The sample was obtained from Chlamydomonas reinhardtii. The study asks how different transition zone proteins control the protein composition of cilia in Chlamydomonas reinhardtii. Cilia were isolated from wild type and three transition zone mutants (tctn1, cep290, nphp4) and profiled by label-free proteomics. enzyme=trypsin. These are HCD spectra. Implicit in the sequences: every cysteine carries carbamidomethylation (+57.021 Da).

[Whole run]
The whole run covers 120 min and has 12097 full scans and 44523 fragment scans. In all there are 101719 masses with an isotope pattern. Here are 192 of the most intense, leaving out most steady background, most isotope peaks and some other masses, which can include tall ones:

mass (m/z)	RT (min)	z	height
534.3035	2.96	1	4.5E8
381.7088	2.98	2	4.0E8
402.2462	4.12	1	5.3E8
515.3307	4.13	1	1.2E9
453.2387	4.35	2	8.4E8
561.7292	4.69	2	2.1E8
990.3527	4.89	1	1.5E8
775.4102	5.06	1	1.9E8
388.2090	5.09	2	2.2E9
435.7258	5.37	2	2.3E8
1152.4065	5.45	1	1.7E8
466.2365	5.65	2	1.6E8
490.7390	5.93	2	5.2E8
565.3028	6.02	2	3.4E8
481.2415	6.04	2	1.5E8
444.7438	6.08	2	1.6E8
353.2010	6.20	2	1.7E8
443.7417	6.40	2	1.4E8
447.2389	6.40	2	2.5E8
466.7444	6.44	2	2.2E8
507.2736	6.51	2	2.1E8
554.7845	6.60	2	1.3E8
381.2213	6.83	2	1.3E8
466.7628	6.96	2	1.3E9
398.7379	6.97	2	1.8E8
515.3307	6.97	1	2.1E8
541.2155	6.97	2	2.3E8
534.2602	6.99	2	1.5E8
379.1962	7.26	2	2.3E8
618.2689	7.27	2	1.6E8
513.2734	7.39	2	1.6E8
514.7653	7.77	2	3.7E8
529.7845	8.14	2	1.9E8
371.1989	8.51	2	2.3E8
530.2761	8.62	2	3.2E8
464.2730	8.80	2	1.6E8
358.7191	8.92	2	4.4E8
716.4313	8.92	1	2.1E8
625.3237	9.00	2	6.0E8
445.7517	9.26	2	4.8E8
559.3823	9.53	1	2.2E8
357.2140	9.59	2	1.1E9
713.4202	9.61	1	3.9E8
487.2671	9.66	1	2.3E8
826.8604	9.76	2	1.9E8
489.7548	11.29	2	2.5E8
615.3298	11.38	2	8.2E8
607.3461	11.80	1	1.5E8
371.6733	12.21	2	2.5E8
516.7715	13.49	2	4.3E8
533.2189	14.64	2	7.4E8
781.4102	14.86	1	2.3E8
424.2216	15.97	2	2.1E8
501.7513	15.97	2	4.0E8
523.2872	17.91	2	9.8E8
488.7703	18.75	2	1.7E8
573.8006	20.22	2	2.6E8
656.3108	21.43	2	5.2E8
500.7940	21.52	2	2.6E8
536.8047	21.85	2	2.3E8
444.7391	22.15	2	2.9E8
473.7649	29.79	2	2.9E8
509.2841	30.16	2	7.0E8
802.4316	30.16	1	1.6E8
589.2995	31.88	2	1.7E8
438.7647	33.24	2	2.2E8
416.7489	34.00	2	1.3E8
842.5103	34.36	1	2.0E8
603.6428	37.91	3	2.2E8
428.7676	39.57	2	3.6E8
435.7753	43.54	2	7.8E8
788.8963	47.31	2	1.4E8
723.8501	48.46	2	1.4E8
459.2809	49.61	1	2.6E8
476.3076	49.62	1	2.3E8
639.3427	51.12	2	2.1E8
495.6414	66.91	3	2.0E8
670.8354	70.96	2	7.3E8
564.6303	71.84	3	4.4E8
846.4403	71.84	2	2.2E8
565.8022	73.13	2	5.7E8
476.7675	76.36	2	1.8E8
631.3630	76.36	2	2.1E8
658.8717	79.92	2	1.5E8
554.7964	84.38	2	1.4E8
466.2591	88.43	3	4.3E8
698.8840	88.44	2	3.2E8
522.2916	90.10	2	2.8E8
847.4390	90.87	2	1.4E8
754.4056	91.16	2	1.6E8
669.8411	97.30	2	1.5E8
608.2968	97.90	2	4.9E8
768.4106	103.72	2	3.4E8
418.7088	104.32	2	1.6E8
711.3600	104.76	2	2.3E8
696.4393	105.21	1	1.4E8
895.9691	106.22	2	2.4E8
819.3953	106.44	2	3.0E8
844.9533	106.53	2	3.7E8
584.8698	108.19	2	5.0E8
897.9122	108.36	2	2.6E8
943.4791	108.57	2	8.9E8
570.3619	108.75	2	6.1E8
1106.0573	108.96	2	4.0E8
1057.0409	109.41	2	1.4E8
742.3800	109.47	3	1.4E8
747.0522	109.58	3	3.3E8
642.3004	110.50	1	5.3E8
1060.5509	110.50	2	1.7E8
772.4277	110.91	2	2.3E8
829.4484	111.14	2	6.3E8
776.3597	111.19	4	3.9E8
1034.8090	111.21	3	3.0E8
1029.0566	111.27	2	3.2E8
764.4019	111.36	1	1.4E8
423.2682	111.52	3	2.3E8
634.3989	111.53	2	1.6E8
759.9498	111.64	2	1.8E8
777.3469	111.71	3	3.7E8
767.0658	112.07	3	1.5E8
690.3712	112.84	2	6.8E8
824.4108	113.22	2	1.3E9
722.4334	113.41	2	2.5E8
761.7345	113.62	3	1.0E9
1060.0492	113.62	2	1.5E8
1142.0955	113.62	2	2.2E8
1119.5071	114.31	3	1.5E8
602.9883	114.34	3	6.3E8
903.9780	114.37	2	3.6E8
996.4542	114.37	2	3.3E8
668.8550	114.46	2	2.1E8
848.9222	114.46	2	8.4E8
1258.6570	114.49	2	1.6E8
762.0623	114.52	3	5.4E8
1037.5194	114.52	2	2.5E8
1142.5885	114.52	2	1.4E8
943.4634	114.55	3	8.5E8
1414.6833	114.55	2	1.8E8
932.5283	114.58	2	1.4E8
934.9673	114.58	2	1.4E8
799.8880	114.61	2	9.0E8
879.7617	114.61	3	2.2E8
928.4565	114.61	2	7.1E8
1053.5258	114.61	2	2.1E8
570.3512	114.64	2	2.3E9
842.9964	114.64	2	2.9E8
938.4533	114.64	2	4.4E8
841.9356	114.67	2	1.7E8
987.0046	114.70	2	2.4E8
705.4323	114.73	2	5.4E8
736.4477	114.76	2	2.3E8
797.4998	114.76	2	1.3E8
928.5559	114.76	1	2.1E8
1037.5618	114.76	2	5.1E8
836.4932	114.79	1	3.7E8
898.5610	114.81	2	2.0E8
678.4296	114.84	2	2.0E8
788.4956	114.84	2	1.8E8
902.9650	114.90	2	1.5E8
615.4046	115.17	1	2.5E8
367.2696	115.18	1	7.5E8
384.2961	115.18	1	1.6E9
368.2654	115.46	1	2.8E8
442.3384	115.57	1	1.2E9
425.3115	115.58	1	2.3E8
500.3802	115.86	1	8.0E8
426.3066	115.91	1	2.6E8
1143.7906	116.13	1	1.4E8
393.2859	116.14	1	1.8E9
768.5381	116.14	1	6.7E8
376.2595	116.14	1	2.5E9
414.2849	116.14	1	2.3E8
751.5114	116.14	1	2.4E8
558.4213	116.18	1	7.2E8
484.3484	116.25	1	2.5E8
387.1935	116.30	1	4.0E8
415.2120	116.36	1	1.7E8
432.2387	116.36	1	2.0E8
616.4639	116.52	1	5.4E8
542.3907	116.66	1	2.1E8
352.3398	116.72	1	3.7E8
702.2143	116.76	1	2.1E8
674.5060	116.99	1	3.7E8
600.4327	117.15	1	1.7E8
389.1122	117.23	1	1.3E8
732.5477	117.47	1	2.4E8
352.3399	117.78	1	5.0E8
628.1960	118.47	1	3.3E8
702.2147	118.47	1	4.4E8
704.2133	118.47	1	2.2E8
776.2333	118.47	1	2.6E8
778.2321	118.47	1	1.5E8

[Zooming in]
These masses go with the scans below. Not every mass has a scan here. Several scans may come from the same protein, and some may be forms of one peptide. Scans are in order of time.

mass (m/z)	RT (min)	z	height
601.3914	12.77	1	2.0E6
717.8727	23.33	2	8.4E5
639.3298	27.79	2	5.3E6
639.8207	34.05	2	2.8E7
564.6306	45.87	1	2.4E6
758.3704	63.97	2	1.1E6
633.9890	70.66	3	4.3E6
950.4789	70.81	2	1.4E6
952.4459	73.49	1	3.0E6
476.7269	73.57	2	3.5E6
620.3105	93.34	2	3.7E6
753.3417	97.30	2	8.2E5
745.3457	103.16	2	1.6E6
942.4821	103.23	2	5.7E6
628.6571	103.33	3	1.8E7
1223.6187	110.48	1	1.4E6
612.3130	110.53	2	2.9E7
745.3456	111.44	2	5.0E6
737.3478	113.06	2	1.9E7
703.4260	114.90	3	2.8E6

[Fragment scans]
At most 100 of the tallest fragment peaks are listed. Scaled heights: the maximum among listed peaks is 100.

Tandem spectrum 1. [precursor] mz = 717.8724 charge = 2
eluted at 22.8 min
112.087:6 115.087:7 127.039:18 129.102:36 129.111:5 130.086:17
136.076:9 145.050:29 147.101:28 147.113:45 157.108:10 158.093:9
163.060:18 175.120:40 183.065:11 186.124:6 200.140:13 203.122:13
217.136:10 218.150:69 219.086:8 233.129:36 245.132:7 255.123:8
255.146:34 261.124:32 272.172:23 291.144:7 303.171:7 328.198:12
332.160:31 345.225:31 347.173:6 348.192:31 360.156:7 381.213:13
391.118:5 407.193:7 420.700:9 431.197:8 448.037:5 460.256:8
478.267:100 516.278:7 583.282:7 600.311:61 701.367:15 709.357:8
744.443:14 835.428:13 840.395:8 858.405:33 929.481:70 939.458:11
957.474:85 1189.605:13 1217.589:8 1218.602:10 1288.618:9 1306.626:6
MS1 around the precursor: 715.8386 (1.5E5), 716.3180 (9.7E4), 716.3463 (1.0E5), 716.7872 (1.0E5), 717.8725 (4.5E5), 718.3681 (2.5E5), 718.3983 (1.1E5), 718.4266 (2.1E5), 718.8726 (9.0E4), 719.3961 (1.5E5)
Match: RGALSN[Deamidated]GGGSVPYAK
Confidence in the match: 90%
Other possibilities: none
Peak identities: 112.087 = immonium R-NH3 | 129.102 = y1-H2O | 130.086 = y1-NH3 | 136.076 = immonium Y | 147.113 = y1 | 200.140 = y2-H2O | 218.150 = y2 | 233.129 = int PY-CO | 261.124 = int PY | 332.160 = int PYA | 381.213 = y3 | 420.700 = b10-H2O^2 | 460.256 = y4-H2O | 478.267 = y4 | 583.282 = b6-NH3 | 600.311 = b6 | 709.357 = precursor-NH3^2 | 835.428 = y9 | 840.395 = b10-H2O | 858.405 = b10 | 929.481 = a11 | 939.458 = b11-H2O | 957.474 = b11 | 1217.589 = b13 | 1218.602 = b13 iso1 | 1288.618 = b14

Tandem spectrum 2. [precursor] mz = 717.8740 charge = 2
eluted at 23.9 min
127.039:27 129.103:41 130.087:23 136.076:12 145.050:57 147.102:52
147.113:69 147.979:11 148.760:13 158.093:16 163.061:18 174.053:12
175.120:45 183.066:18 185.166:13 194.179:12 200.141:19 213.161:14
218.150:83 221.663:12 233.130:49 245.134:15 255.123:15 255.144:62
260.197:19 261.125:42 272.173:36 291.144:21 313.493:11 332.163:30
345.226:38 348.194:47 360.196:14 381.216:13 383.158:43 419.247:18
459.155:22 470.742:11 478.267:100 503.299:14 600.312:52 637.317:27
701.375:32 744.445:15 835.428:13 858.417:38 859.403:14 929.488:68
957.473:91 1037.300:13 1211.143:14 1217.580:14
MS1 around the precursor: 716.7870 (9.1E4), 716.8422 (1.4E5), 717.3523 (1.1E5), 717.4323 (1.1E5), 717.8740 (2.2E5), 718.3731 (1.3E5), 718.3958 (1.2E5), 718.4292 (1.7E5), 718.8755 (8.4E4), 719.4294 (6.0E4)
Match: RGALSN[Deamidated]GGGSVPYAK
Confidence in the match: 40%
Other possibilities: none
Peak identities: 129.103 = y1-H2O | 130.087 = y1-NH3 | 136.076 = immonium Y | 147.113 = y1 | 200.141 = y2-H2O | 218.150 = y2 | 332.163 = int PYA | 381.216 = y3 | 478.267 = y4 | 600.312 = b6 | 835.428 = y9 | 858.417 = b10 | 957.473 = b11 | 1217.580 = b13

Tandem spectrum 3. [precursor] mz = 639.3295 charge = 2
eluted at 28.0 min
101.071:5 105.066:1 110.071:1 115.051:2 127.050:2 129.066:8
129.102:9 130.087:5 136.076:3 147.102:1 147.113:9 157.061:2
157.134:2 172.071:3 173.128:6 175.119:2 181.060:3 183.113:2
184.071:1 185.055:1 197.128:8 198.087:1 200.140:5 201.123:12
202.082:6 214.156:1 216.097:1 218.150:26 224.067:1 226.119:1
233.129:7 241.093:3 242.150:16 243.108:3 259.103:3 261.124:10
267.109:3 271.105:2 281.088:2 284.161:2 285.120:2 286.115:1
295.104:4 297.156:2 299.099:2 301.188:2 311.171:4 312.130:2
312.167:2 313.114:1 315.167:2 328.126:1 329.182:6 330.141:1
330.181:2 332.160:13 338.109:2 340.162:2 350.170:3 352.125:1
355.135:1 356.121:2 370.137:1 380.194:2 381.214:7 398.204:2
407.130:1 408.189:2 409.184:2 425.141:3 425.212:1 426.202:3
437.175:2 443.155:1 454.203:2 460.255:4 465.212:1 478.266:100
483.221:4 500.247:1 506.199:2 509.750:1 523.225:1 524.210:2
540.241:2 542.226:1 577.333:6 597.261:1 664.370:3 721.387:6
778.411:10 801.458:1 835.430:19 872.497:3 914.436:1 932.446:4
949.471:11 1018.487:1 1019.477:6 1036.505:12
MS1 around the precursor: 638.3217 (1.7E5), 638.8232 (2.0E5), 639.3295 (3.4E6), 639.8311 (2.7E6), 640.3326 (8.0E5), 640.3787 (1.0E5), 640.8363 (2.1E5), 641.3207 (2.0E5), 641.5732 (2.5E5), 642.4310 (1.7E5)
Relative to scan 1, the neutral mass is about 157.09 Da lighter. Recurring here: scan 1's y1, y2, y3, y4 and y9.
Match: GALSNGGGSVPYAK
Confidence in the match: 99%
Other possibilities: none
Peak identities: 101.071 = a2 | 115.051 = int GG | 129.066 = b2 | 129.102 = y1-H2O | 130.087 = y1-NH3 | 136.076 = immonium Y | 147.113 = y1 | 172.071 = int NG | 184.071 = int SN-H2O | 197.128 = int VP | 200.140 = y2-H2O | 201.123 = y2-NH3 | 202.082 = int SN | 214.156 = a3 | 218.150 = y2 | 233.129 = int PY-CO | 241.093 = int SNG-H2O | 242.150 = b3 | 259.103 = int SNG | 261.124 = int PY | 284.161 = int SVP | 286.115 = int NGGG | 297.156 = int LSN-H2O | 301.188 = a4 | 311.171 = b4-H2O | 315.167 = int LSN | 329.182 = b4 | 332.160 = int PYA | 381.214 = y3 | 425.212 = b5-H2O | 426.202 = b5-NH3 | 460.255 = y4-H2O | 478.266 = y4 | 483.221 = b6-NH3 | 500.247 = b6 | 509.750 = y11-H2O^2 | 540.241 = b7-NH3 | 577.333 = y5 | 597.261 = b8-NH3 | 664.370 = y6 | 721.387 = y7 | 778.411 = y8 | 835.430 = y9 | 932.446 = y10-NH3 | 949.471 = y10 | 1018.487 = y11-H2O | 1019.477 = y11-NH3 | 1036.505 = y11

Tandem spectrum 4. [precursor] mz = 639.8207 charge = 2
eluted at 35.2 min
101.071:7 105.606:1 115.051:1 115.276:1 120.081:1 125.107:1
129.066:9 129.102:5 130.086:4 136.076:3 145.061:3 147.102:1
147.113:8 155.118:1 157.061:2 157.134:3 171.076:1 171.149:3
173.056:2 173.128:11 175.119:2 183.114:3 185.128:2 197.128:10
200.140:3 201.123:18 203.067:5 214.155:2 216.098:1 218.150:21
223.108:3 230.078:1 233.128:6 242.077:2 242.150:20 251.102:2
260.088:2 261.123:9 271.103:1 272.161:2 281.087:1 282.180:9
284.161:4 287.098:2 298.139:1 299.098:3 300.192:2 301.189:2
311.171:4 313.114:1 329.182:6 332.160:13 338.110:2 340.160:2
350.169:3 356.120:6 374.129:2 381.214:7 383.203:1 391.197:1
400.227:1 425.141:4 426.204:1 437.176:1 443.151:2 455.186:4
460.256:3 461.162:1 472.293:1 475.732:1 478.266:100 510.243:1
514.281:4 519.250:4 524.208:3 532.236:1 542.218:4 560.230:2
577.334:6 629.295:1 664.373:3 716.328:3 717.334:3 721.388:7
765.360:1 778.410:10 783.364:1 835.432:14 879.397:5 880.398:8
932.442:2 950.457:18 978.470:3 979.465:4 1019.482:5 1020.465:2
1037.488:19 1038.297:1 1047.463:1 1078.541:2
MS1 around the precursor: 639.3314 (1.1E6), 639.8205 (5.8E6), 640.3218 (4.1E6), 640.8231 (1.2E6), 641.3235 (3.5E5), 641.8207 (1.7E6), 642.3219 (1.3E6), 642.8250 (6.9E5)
Against scan 3, the neutral mass is about 0.98 Da heavier. Shared peaks include that scan's y2, y3, y4, y5, y6, y7, y8 and y9. Moved by the same mass: scan 3's y10 to 950.457, y11 to 1037.488.
Match: GALSN[Deamidated]GGGSVPYAK
Confidence in the match: 99%
Other possibilities: none
Peak identities: 101.071 = a2 | 115.051 = int GG | 129.066 = b2 | 129.102 = y1-H2O | 130.086 = y1-NH3 | 136.076 = immonium Y | 145.061 = int GS | 147.113 = y1 | 157.134 = int AL-CO | 173.056 = int N[Deamidated]G | 185.128 = int AL | 197.128 = int VP | 200.140 = y2-H2O | 201.123 = y2-NH3 | 203.067 = int SN[Deamidated] | 214.155 = a3 | 218.150 = y2 | 230.078 = int N[Deamidated]GG | 233.128 = int PY-CO | 242.077 = int SN[Deamidated]G-H2O | 242.150 = b3 | 260.088 = int SN[Deamidated]G | 261.123 = int PY | 272.161 = int ALS | 284.161 = int SVP | 287.098 = int N[Deamidated]GGG | 301.189 = a4 | 311.171 = b4-H2O | 329.182 = b4 | 332.160 = int PYA | 381.214 = y3 | 460.256 = y4-H2O | 475.732 = y10^2 | 478.266 = y4 | 510.243 = y11-H2O^2 | 519.250 = y11^2 | 577.334 = y5 | 664.373 = y6 | 721.388 = y7 | 778.410 = y8 | 783.364 = b10-H2O | 835.432 = y9 | 932.442 = y10-H2O | 950.457 = y10 | 1019.482 = y11-H2O | 1020.465 = y11-NH3 | 1037.488 = y11

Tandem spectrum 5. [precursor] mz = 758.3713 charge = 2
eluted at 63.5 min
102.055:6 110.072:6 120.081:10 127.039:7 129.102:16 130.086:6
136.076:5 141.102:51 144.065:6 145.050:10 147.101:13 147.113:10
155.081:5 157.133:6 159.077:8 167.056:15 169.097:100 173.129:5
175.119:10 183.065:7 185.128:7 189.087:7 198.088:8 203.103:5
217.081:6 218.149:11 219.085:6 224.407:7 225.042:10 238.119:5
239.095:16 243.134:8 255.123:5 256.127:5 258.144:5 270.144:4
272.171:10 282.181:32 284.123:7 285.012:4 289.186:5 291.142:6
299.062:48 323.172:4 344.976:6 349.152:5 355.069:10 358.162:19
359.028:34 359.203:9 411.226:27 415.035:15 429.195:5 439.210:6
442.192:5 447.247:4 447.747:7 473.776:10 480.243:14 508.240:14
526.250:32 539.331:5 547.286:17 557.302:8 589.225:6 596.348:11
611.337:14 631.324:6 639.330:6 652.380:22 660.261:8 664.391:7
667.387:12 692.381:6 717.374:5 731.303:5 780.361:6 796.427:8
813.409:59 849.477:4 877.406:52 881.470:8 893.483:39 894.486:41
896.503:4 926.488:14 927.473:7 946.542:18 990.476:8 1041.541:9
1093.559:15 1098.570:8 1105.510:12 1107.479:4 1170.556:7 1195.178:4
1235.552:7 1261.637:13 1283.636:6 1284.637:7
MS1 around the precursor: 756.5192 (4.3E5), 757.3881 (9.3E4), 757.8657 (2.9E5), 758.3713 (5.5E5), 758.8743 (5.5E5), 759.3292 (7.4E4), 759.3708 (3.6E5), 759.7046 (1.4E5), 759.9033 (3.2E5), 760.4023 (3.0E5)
Match: PALEDLPGM[Oxidation]SAEAAK
Confidence in the match: 95%
Other possibilities: none
Peak identities: 102.055 = immonium E | 129.102 = y1-H2O | 130.086 = y1-NH3 | 141.102 = a2 | 147.113 = y1 | 169.097 = b2 | 218.149 = y2 | 282.181 = b3 | 289.186 = y3 | 358.162 = int LED | 411.226 = b4 | 429.195 = int ALED | 439.210 = y9^2 | 508.240 = b5-H2O | 526.250 = b5 | 589.225 = int PGM[Oxidation]SAE | 611.337 = a6 | 639.330 = b6 | 780.361 = y8 | 813.409 = y9-CH4SO | 877.406 = y9 | 926.488 = y10-CH4SO | 1105.510 = y11 | 1170.556 = y12-CH4SO

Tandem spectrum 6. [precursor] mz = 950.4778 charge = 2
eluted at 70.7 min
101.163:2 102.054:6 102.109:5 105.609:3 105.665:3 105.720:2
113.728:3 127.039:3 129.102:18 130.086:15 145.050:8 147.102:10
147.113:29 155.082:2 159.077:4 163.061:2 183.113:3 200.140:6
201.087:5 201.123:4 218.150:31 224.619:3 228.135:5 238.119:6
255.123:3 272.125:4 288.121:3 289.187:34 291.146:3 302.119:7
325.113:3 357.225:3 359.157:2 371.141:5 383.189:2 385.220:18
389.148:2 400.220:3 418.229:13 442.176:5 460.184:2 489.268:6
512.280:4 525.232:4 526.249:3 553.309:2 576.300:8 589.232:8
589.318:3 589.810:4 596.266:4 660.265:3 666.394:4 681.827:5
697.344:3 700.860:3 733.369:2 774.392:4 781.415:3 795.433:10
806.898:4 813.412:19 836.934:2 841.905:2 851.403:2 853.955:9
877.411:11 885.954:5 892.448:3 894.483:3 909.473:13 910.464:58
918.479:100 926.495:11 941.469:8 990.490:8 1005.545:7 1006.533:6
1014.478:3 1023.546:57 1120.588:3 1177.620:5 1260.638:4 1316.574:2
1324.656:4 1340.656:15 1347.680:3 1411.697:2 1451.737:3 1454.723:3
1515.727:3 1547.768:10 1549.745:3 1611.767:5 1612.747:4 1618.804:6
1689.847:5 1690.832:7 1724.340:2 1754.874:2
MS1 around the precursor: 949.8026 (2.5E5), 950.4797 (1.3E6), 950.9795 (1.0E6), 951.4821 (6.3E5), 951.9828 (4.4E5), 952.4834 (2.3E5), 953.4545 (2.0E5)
Against scan 5, this peptide measures about 384.21 Da heavier. Shared peaks include scan 5's y1, y2, y3 and y9. Shifted by that mass: that scan's b2 to 553.309 (b5 here), b3 to 666.394 (b6 here), b4 to 795.433 (b7 here), b5 to 910.464 (b8 here), b6 to 1023.546 (b9 here).
Match: EVRPALEDLPGM[Oxidation]SAEAAK
Confidence in the match: 99%
Other possibilities: none
Peak identities: 102.054 = a1 | 129.102 = y1-H2O | 130.086 = y1-NH3 | 147.113 = y1 | 155.082 = int PG | 159.077 = int SA | 200.140 = y2-H2O | 201.087 = int AE | 201.123 = a2 | 218.150 = y2 | 272.125 = int AEA | 288.121 = int SAE | 289.187 = y3 | 302.119 = int PGM[Oxidation] | 357.225 = a3 | 359.157 = int SAEA | 383.189 = int DLPG | 385.220 = b3 | 389.148 = int PGM[Oxidation]S | 400.220 = y4-H2O | 418.229 = y4 | 460.184 = int PGM[Oxidation]SA | 489.268 = y5 | 512.280 = b9^2 | 526.249 = int PALED | 553.309 = b5 | 576.300 = y6 | 589.232 = int PGM[Oxidation]SAE | 589.318 = b11^2 | 666.394 = b6 | 697.344 = b13-H2O^2 | 795.433 = b7 | 813.412 = y9-CH4SO | 841.905 = b16^2 | 853.955 = y17-CH4SO^2 | 877.411 = y9 | 885.954 = y17^2 | 892.448 = b8-H2O | 910.464 = b8 | 918.479 = precursor-CH4SO^2 | 926.495 = y10-CH4SO | 941.469 = precursor-H2O^2 | 990.490 = y10 | 1005.545 = b9-H2O | 1006.533 = b9-NH3 | 1023.546 = b9 | 1120.588 = b10 | 1177.620 = b11 | 1324.656 = b12 | 1411.697 = b13 | 1451.737 = y15-CH4SO | 1515.727 = y15 | 1547.768 = b15-CH4SO | 1611.767 = b15 | 1618.804 = b16-CH4SO | 1689.847 = b17-CH4SO

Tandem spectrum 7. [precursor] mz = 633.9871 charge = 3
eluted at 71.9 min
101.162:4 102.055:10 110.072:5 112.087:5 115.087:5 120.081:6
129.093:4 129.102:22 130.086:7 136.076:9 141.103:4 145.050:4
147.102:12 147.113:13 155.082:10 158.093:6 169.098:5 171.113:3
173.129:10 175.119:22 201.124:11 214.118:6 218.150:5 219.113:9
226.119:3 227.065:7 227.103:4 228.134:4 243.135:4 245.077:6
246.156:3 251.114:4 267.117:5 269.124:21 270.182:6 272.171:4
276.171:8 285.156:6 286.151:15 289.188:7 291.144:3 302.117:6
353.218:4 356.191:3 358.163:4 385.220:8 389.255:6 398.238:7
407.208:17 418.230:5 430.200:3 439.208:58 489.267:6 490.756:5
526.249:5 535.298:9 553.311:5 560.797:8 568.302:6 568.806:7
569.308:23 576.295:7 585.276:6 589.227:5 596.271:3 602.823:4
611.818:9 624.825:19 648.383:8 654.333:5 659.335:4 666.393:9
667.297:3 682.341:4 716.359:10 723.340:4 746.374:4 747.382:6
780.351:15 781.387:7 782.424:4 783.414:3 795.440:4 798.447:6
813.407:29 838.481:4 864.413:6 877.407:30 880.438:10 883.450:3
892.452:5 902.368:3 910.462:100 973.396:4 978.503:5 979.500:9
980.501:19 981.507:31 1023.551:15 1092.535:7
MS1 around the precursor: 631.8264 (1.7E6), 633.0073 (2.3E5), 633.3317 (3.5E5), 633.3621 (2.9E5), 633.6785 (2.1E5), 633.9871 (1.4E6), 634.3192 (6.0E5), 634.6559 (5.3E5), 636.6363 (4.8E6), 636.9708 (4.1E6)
The same neutral mass as scan 6, at another charge. The peaks in common include scan 6's b9, y1, y2, y3, y4, y5, y6 and y9.
Match: EVRPALEDLPGM[Oxidation]SAEAAK
Confidence in the match: 98%
Other possibilities: none
Peak identities: 102.055 = a1 | 112.087 = immonium R-NH3 | 129.102 = y1-H2O | 130.086 = y1-NH3 | 147.113 = y1 | 201.124 = a2 | 218.150 = y2 | 289.188 = y3 | 302.117 = int PGM[Oxidation] | 358.163 = int LED | 385.220 = b3 | 407.208 = y9-CH4SO^2 | 418.230 = y4 | 430.200 = y9-H2O^2 | 439.208 = y9^2 | 489.267 = y5 | 526.249 = int PALED | 535.298 = b5-H2O | 553.311 = b5 | 560.797 = b10^2 | 576.295 = y6 | 589.227 = int PGM[Oxidation]SAE | 648.383 = b6-H2O | 659.335 = y7-CH4SO | 666.393 = b6 | 716.359 = y8-CH4SO | 723.340 = y7 | 780.351 = y8 | 795.440 = b7 | 813.407 = y9-CH4SO | 877.407 = y9 | 892.452 = b8-H2O | 910.462 = b8 | 1023.551 = b9

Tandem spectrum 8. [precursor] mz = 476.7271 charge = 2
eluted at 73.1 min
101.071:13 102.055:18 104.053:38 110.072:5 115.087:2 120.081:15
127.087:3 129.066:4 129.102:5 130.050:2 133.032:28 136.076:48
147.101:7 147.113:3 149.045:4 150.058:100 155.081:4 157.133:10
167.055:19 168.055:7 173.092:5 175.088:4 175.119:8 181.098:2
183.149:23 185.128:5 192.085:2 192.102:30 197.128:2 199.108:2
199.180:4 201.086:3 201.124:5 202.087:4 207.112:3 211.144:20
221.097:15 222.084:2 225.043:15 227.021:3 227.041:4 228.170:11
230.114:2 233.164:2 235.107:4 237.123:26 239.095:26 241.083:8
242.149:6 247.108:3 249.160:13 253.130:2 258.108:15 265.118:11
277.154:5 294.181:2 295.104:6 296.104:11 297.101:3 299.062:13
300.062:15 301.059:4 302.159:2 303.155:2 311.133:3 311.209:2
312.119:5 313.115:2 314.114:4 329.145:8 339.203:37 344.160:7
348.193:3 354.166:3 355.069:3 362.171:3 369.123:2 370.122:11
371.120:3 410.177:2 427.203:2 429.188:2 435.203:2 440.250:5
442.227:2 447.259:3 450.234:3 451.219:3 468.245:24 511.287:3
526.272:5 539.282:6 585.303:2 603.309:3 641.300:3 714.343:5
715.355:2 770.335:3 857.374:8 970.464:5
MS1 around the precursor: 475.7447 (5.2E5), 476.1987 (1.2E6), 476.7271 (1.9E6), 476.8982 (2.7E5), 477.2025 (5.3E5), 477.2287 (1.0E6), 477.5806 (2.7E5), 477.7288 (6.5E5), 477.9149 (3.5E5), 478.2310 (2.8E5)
Match: YTPLQEAM
Confidence in the match: 95%
Other possibilities: none
Peak identities: 101.071 = immonium Q | 102.055 = immonium E | 104.053 = immonium M | 136.076 = immonium Y | 150.058 = y1 | 221.097 = y2 | 237.123 = a2 | 247.108 = b2-H2O | 265.118 = b2 | 311.133 = int QEA-H2O | 329.145 = int QEA | 339.203 = int PLQ | 344.160 = b3-H2O | 362.171 = b3 | 440.250 = int TPLQ | 442.227 = int LQEA | 468.245 = int PLQE | 539.282 = int PLQEA | 585.303 = b5-H2O | 603.309 = b5 | 714.343 = b6-H2O

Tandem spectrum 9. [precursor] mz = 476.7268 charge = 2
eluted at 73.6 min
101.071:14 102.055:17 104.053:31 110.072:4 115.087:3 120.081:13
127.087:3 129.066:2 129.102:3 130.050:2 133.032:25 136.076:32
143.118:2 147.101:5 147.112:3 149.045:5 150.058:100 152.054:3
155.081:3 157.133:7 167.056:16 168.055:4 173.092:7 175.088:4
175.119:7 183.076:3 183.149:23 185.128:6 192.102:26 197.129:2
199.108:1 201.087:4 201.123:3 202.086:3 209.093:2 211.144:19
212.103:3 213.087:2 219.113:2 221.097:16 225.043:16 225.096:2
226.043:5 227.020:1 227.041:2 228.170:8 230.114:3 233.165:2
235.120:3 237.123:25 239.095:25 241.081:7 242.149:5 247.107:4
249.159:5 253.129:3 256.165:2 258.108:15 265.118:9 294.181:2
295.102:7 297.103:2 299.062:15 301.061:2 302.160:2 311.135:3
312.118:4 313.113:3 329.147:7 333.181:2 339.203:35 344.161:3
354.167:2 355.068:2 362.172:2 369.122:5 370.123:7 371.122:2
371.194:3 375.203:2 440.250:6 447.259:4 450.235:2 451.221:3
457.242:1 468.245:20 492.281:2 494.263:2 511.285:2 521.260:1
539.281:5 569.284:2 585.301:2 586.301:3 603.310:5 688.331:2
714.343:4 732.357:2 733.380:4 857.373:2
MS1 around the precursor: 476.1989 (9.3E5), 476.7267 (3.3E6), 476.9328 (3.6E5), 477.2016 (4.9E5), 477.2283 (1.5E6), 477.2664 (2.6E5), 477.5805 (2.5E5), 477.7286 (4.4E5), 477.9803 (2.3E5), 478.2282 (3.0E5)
The same precursor as scan 8. The peaks in common include that scan's b2, b3, b5, y1 and y2.
Match: YTPLQEAM
Confidence in the match: 95%
Other possibilities: none
Peak identities: 101.071 = immonium Q | 102.055 = immonium E | 104.053 = immonium M | 136.076 = immonium Y | 150.058 = y1 | 221.097 = y2 | 237.123 = a2 | 247.107 = b2-H2O | 265.118 = b2 | 311.135 = int QEA-H2O | 329.147 = int QEA | 339.203 = int PLQ | 344.161 = b3-H2O | 362.172 = b3 | 371.194 = int LQE | 440.250 = int TPLQ | 457.242 = b4-H2O | 468.245 = int PLQE | 539.281 = int PLQEA | 585.301 = b5-H2O | 603.310 = b5 | 688.331 = y6 | 714.343 = b6-H2O | 732.357 = b6

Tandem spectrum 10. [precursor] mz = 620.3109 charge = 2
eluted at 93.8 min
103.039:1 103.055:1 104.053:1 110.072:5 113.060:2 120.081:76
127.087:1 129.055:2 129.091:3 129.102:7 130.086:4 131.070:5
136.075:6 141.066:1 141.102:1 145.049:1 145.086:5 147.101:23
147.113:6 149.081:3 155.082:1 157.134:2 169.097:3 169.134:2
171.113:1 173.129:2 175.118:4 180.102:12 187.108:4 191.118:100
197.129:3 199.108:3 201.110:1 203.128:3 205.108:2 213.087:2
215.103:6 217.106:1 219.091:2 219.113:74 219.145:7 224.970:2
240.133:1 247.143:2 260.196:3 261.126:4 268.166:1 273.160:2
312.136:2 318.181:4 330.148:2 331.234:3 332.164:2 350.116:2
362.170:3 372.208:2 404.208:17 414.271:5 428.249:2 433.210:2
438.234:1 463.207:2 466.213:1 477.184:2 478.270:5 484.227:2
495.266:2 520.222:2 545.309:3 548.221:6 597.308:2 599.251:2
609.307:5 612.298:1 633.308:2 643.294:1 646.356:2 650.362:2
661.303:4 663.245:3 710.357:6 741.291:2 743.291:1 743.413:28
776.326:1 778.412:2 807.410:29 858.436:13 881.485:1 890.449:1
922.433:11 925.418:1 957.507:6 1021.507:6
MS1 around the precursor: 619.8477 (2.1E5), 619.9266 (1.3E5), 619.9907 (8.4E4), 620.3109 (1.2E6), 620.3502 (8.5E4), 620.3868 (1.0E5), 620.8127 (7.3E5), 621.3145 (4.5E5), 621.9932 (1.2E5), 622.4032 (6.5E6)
Match: AFVDPTMM[Oxidation]ALK
Confidence in the match: 98%
Other possibilities: none
Peak identities: 104.053 = immonium M | 120.081 = immonium F | 129.102 = y1-H2O | 130.086 = y1-NH3 | 147.113 = y1 | 171.113 = int PT-CO | 187.108 = int VD-CO | 191.118 = a2 | 199.108 = int PT | 213.087 = int DP | 215.103 = int VD | 219.113 = b2 | 247.143 = int FV | 260.196 = y2 | 312.136 = int PTM-H2O | 318.181 = b3 | 330.148 = int PTM | 331.234 = y3 | 332.164 = int M[Oxidation]AL | 362.170 = int FVD | 372.208 = y7-CH4SO^2 | 404.208 = y7^2 | 414.271 = y4-CH4SO | 433.210 = b4 | 463.207 = int MM[Oxidation]AL | 477.184 = int PTMM[Oxidation] | 478.270 = y4 | 545.309 = y5-CH4SO | 548.221 = int PTMM[Oxidation]A | 609.307 = y5 | 646.356 = y6-CH4SO | 661.303 = int PTMM[Oxidation]AL | 710.357 = y6 | 743.413 = y7-CH4SO | 807.410 = y7 | 858.436 = y8-CH4SO | 922.433 = y8 | 957.507 = y9-CH4SO | 1021.507 = y9

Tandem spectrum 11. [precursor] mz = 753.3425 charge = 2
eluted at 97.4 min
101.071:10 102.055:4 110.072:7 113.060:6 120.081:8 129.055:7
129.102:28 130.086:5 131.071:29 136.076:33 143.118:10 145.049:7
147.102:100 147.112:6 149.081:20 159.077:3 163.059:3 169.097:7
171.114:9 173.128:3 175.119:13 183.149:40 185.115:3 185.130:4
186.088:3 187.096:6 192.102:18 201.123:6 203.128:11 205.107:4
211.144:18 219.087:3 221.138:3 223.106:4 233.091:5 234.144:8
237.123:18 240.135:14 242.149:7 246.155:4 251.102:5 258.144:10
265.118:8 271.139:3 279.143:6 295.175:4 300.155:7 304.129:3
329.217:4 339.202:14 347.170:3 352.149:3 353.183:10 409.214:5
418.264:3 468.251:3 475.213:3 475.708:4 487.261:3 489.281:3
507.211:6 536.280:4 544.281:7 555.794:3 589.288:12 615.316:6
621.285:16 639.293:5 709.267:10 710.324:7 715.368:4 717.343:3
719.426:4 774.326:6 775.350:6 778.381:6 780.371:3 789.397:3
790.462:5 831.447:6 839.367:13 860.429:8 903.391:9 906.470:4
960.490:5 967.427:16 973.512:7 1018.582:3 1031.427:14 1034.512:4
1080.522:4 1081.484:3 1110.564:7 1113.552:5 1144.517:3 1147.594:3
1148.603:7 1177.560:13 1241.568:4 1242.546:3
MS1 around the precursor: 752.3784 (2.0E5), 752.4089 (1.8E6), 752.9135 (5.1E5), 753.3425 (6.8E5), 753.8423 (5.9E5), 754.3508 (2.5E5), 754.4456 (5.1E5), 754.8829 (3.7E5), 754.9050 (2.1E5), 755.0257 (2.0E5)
Against scan 9, this peptide measures about 553.23 Da heavier. Recurring here: that scan's b2. Shifted by that mass: scan 9's y2 to 774.326 (y6 here), y6 to 1241.568 (y10 here).
Match: YTPLQEAM[Oxidation]M[Oxidation]YAR
Confidence in the match: 90%
Other possibilities: none
Peak identities: 101.071 = immonium Q | 102.055 = immonium E | 136.076 = immonium Y | 175.119 = y1 | 237.123 = a2 | 246.155 = y2 | 265.118 = b2 | 409.214 = y3 | 507.211 = y8-H2O^2 | 589.288 = y10-CH4SO^2 | 621.285 = y10^2 | 639.293 = y5-CH4SO | 710.324 = y6-CH4SO | 774.326 = y6 | 839.367 = y7-CH4SO | 967.427 = y8-CH4SO | 1031.427 = y8 | 1144.517 = y9 | 1177.560 = y10-CH4SO | 1241.568 = y10

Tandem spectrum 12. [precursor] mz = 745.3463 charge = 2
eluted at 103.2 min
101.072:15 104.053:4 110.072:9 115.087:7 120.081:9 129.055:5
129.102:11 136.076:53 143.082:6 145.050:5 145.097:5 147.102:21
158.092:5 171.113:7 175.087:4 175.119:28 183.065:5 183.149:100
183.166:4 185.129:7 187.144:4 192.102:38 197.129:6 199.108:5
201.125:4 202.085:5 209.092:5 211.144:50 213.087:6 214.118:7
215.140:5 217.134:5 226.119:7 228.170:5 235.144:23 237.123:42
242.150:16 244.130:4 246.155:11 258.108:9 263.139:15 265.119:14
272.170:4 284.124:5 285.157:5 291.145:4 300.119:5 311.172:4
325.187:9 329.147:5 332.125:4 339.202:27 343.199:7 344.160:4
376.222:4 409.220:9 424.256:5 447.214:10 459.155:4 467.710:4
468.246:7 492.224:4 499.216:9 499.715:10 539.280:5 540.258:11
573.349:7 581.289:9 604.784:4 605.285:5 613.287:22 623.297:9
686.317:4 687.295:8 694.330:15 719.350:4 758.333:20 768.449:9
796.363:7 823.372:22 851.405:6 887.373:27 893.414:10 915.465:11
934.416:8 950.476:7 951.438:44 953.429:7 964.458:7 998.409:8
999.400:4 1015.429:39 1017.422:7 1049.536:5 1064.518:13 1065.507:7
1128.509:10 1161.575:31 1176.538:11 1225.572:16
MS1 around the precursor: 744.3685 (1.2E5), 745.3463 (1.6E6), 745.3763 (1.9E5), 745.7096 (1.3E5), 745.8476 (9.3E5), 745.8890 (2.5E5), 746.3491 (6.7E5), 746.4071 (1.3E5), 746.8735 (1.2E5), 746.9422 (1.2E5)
Against scan 11, this peptide measures about 15.99 Da lighter. The peaks in common include that scan's b2, y1, y2 and y3. Moved by the same mass, divided by the ion's charge: scan 11's y6 to 758.333, y8 to 1015.429, y9 to 1128.509, y10 to 1225.572, y10^2 to 613.287.
Match: YTPLQEAM[Oxidation]MYAR
Confidence in the match: 90%
Other possibilities: YTPLQEAMM[Oxidation]YAR [10%]
These differ only in where the modification sits.
Peak identities, assuming the first: 101.072 = immonium Q | 104.053 = immonium M | 136.076 = immonium Y | 158.092 = y1-NH3 | 175.119 = y1 | 237.123 = a2 | 246.155 = y2 | 265.119 = b2 | 329.147 = int QEA | 339.202 = int PLQ | 344.160 = b3-H2O | 409.220 = y3 | 468.246 = int PLQE | 499.216 = y8-H2O^2 | 499.715 = y8-H2O^2 iso1 | 539.280 = int PLQEA | 540.258 = y4 | 581.289 = y10-CH4SO^2 | 613.287 = y10^2 | 623.297 = y5-CH4SO | 686.317 = int PLQEAM[Oxidation] | 687.295 = y5 | 694.330 = y6-CH4SO | 758.333 = y6 | 823.372 = y7-CH4SO | 887.373 = y7 | 951.438 = y8-CH4SO | 998.409 = y8-NH3 | 1015.429 = y8 | 1064.518 = y9-CH4SO | 1128.509 = y9 | 1161.575 = y10-CH4SO | 1225.572 = y10

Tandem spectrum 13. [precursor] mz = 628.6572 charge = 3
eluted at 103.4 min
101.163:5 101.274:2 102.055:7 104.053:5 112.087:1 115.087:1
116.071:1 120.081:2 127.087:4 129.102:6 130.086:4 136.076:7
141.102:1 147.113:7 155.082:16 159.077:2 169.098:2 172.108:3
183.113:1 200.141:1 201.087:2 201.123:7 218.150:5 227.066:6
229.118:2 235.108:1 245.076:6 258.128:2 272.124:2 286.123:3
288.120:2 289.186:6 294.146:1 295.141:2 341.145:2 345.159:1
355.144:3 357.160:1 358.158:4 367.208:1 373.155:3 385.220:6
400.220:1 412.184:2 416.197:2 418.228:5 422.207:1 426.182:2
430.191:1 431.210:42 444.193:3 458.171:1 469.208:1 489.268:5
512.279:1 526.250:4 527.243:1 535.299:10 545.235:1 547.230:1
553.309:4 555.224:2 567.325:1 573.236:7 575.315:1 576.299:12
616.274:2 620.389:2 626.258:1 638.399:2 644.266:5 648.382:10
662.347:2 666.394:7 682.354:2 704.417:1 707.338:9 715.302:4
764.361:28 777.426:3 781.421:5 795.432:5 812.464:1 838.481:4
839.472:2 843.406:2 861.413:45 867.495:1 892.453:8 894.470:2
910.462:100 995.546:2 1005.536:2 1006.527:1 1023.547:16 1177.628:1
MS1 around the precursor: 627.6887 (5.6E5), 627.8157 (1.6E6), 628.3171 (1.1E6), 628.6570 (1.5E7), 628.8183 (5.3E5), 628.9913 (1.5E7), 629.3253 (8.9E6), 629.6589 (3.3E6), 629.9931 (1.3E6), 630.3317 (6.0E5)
Against scan 7, this peptide measures about 15.99 Da lighter. The peaks in common include scan 7's b8, b9, y1, y2, y3, y4, y5 and y6. Shifted by that mass, divided by the ion's charge: scan 7's y7 to 707.338, y8 to 764.361, y9 to 861.413, y9^2 to 431.210.
Match: EVRPALEDLPGMSAEAAK
Confidence in the match: 99%
Other possibilities: none
Peak identities: 102.055 = a1 | 104.053 = immonium M | 112.087 = immonium R-NH3 | 127.087 = int PG-CO | 129.102 = y1-H2O | 130.086 = y1-NH3 | 141.102 = int PA-CO | 147.113 = y1 | 155.082 = int PG | 159.077 = int SA | 169.098 = int PA | 200.141 = y2-H2O | 201.087 = int AE | 201.123 = a2 | 218.150 = y2 | 227.066 = int ED-H2O | 229.118 = b2 | 245.076 = int ED | 272.124 = int AEA | 286.123 = int PGM | 288.120 = int SAE | 289.186 = y3 | 358.158 = int LED | 367.208 = b3-H2O | 373.155 = int PGMS | 385.220 = b3 | 400.220 = y4-H2O | 418.228 = y4 | 422.207 = y9-H2O^2 | 431.210 = y9^2 | 444.193 = int PGMSA | 489.268 = y5 | 512.279 = b9^2 | 526.250 = int PALED | 535.299 = b5-H2O | 553.309 = b5 | 573.236 = int PGMSAE | 576.299 = y6 | 638.399 = a6 | 648.382 = b6-H2O | 666.394 = b6 | 707.338 = y7 | 764.361 = y8 | 777.426 = b7-H2O | 795.432 = b7 | 843.406 = y9-H2O | 861.413 = y9 | 892.453 = b8-H2O | 910.462 = b8 | 995.546 = a9 | 1005.536 = b9-H2O | 1006.527 = b9-NH3 | 1023.547 = b9 | 1177.628 = b11

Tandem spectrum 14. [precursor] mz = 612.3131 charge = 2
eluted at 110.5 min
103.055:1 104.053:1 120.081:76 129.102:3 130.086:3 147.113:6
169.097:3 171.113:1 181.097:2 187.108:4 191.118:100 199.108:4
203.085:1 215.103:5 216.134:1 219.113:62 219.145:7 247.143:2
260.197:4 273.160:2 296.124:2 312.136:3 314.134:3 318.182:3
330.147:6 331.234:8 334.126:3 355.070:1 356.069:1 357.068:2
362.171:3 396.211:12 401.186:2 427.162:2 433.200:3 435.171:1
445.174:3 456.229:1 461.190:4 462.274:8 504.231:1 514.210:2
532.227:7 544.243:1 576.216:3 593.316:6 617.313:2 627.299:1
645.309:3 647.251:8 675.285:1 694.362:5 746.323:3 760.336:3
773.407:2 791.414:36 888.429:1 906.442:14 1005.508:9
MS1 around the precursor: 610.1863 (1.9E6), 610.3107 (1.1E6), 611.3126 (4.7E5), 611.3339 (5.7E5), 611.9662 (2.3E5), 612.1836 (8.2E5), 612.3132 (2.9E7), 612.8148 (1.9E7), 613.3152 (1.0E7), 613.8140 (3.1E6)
Compared with scan 10, this peptide measures about 16.00 Da lighter. Recurring here: scan 10's b2, b3, y1, y2 and y3. Moved by the same mass, divided by the ion's charge: that scan's y4 to 462.274, y5 to 593.316, y6 to 694.362, y7 to 791.414, y7^2 to 396.211.
Match: AFVDPTMMALK
Confidence in the match: 99%
Other possibilities: none
Peak identities: 104.053 = immonium M | 120.081 = immonium F | 129.102 = y1-H2O | 130.086 = y1-NH3 | 147.113 = y1 | 171.113 = int PT-CO | 181.097 = int PT-H2O | 187.108 = int VD-CO | 191.118 = a2 | 199.108 = int PT | 203.085 = int MA | 215.103 = int VD | 219.113 = b2 | 247.143 = int FV | 260.197 = y2 | 296.124 = int DPT-H2O | 312.136 = int PTM-H2O | 314.134 = int DPT | 318.182 = b3 | 330.147 = int PTM | 331.234 = y3 | 334.126 = int MMA | 362.171 = int FVD | 396.211 = y7^2 | 435.171 = int TMMA | 445.174 = int DPTM | 461.190 = int PTMM | 462.274 = y4 | 532.227 = int PTMMA | 593.316 = y5 | 645.309 = int PTMMAL | 694.362 = y6 | 773.407 = y7-H2O | 791.414 = y7 | 888.429 = y8-H2O | 906.442 = y8 | 1005.508 = y9

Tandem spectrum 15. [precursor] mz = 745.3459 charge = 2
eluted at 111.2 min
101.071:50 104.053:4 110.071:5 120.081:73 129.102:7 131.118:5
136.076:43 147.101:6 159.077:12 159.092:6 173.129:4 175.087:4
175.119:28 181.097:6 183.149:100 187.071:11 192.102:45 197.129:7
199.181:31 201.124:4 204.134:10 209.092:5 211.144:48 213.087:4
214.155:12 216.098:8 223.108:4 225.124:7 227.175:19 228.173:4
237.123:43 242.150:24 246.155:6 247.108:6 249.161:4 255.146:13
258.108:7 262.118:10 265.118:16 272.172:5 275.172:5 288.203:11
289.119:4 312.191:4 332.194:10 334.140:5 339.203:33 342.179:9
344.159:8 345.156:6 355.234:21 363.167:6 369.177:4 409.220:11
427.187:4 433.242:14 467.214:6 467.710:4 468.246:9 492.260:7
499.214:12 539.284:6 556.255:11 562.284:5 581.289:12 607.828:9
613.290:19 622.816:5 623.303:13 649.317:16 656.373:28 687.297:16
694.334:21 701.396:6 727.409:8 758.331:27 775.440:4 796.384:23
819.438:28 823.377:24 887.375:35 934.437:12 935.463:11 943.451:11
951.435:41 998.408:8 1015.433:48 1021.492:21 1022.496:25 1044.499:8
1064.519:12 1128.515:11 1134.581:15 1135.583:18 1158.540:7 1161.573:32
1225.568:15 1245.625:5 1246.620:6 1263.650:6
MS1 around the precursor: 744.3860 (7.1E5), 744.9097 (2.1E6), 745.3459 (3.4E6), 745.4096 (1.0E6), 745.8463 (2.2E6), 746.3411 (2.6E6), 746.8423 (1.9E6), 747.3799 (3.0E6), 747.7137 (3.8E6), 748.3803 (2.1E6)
Same precursor as scan 12, but 8 min later. A modification may sit on another residue here, which would move the fragments between the two sites. Recurring here: that scan's y3, y5, y6, y7, y8, y9, y10 and y10^2.
Match: YTPLQEAMM[Oxidation]YAR
Confidence in the match: 95%
Other possibilities: none
Peak identities: 101.071 = immonium Q | 104.053 = immonium M | 136.076 = immonium Y | 175.119 = y1 | 237.123 = a2 | 246.155 = y2 | 247.108 = b2-H2O | 265.118 = b2 | 312.191 = int TPL | 339.203 = int PLQ | 344.159 = b3-H2O | 409.220 = y3 | 468.246 = int PLQE | 492.260 = y4-CH4SO | 499.214 = y8-H2O^2 | 539.284 = int PLQEA | 556.255 = y4 | 581.289 = y10-CH4SO^2 | 613.290 = y10^2 | 687.297 = y5 | 694.334 = y6-CH4SO | 758.331 = y6 | 823.377 = y7-CH4SO | 887.375 = y7 | 934.437 = b8 | 951.435 = y8-CH4SO | 998.408 = y8-NH3 | 1015.433 = y8 | 1064.519 = y9-CH4SO | 1128.515 = y9 | 1161.573 = y10-CH4SO | 1225.568 = y10

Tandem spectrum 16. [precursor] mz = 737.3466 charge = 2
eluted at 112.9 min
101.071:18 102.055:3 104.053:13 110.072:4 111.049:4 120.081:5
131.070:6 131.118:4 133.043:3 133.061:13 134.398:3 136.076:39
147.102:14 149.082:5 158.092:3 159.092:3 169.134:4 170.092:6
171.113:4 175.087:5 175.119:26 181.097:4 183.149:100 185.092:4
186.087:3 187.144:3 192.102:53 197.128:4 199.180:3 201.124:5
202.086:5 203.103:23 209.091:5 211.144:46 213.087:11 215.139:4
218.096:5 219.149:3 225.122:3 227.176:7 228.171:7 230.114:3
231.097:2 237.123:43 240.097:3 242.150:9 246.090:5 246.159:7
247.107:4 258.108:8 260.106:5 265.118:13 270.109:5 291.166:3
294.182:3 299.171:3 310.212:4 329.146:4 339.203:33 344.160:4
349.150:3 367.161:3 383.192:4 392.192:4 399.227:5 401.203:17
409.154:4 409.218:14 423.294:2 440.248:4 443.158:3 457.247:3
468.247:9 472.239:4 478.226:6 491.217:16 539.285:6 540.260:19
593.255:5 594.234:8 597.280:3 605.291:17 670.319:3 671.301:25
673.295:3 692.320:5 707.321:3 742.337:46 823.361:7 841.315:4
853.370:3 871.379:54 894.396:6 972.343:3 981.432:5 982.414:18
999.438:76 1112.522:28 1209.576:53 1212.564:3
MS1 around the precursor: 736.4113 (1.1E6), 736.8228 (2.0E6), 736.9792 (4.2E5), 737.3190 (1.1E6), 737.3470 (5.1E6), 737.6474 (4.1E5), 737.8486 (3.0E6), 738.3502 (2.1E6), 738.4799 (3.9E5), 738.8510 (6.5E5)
Relative to scan 15, the neutral mass is about 16.00 Da lighter. Shared peaks include that scan's b2, y1, y2 and y3. Shifted by that mass: that scan's y4 to 540.260, y5 to 671.301, y6 to 742.337, y7 to 871.379, y8 to 999.438.
Match: YTPLQEAMMYAR
Confidence in the match: 99%
Other possibilities: none
Peak identities: 101.071 = immonium Q | 102.055 = immonium E | 104.053 = immonium M | 136.076 = immonium Y | 158.092 = y1-NH3 | 175.119 = y1 | 183.149 = int PL-CO | 211.144 = int PL | 230.114 = int QE-CO | 237.123 = a2 | 240.097 = int QE-H2O | 242.150 = int LQ | 246.159 = y2 | 247.107 = b2-H2O | 258.108 = int QE | 265.118 = b2 | 329.146 = int QEA | 339.203 = int PLQ | 344.160 = b3-H2O | 392.192 = y3-NH3 | 409.218 = y3 | 440.248 = int TPLQ | 457.247 = b4-H2O | 468.247 = int PLQE | 491.217 = y8-H2O^2 | 539.285 = int PLQEA | 540.260 = y4 | 605.291 = y10^2 | 670.319 = int PLQEAM | 671.301 = y5 | 742.337 = y6 | 853.370 = y7-H2O | 871.379 = y7 | 981.432 = y8-H2O | 982.414 = y8-NH3 | 999.438 = y8 | 1112.522 = y9 | 1209.576 = y10

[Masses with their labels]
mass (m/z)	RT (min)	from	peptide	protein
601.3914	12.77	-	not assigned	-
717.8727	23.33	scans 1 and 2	RGALSN[Deamidated]GGGSVPYAK	Flagellar associated protein (A0A2K3CXH6)
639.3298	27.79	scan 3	GALSNGGGSVPYAK	Flagellar associated protein (A0A2K3CXH6)
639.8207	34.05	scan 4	GALSN[Deamidated]GGGSVPYAK	Flagellar associated protein (A0A2K3CXH6)
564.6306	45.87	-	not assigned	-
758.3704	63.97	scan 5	PALEDLPGM[Oxidation]SAEAAK	Flagellar associated protein (A0A2K3CXH6)
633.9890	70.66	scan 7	EVRPALEDLPGM[Oxidation]SAEAAK	Flagellar associated protein (A0A2K3CXH6)
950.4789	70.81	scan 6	EVRPALEDLPGM[Oxidation]SAEAAK	Flagellar associated protein (A0A2K3CXH6)
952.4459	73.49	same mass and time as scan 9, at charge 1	YTPLQEAM	Flagellar associated protein (A0A2K3CXH6)
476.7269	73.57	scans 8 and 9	YTPLQEAM	Flagellar associated protein (A0A2K3CXH6)
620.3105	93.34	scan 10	AFVDPTMM[Oxidation]ALK	Flagellar associated protein (A0A2K3CXH6)
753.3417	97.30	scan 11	YTPLQEAM[Oxidation]M[Oxidation]YAR	Flagellar associated protein (A0A2K3CXH6)
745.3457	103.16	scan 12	YTPLQEAM[Oxidation]MYAR (site uncertain)	Flagellar associated protein (A0A2K3CXH6)
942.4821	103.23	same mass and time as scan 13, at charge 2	EVRPALEDLPGMSAEAAK	Flagellar associated protein (A0A2K3CXH6)
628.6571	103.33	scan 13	EVRPALEDLPGMSAEAAK	Flagellar associated protein (A0A2K3CXH6)
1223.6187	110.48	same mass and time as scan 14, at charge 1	AFVDPTMMALK	Flagellar associated protein (A0A2K3CXH6)
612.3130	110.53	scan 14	AFVDPTMMALK	Flagellar associated protein (A0A2K3CXH6)
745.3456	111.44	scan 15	YTPLQEAMM[Oxidation]YAR	Flagellar associated protein (A0A2K3CXH6)
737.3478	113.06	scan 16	YTPLQEAMMYAR	Flagellar associated protein (A0A2K3CXH6)
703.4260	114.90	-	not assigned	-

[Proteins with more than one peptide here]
- Scans 1, 3, 4, 5, 6, 7, 8, 9, 10, 11, 12, 13, 14, 15 and 16: 7 peptides of Flagellar associated protein (CHLRE_14g614850v5, A0A2K3CXH6). These scans cover residues 1625-1651, 1668-1685 and 1698-1708 of its 2057 residues. Scan 2 may belong here too.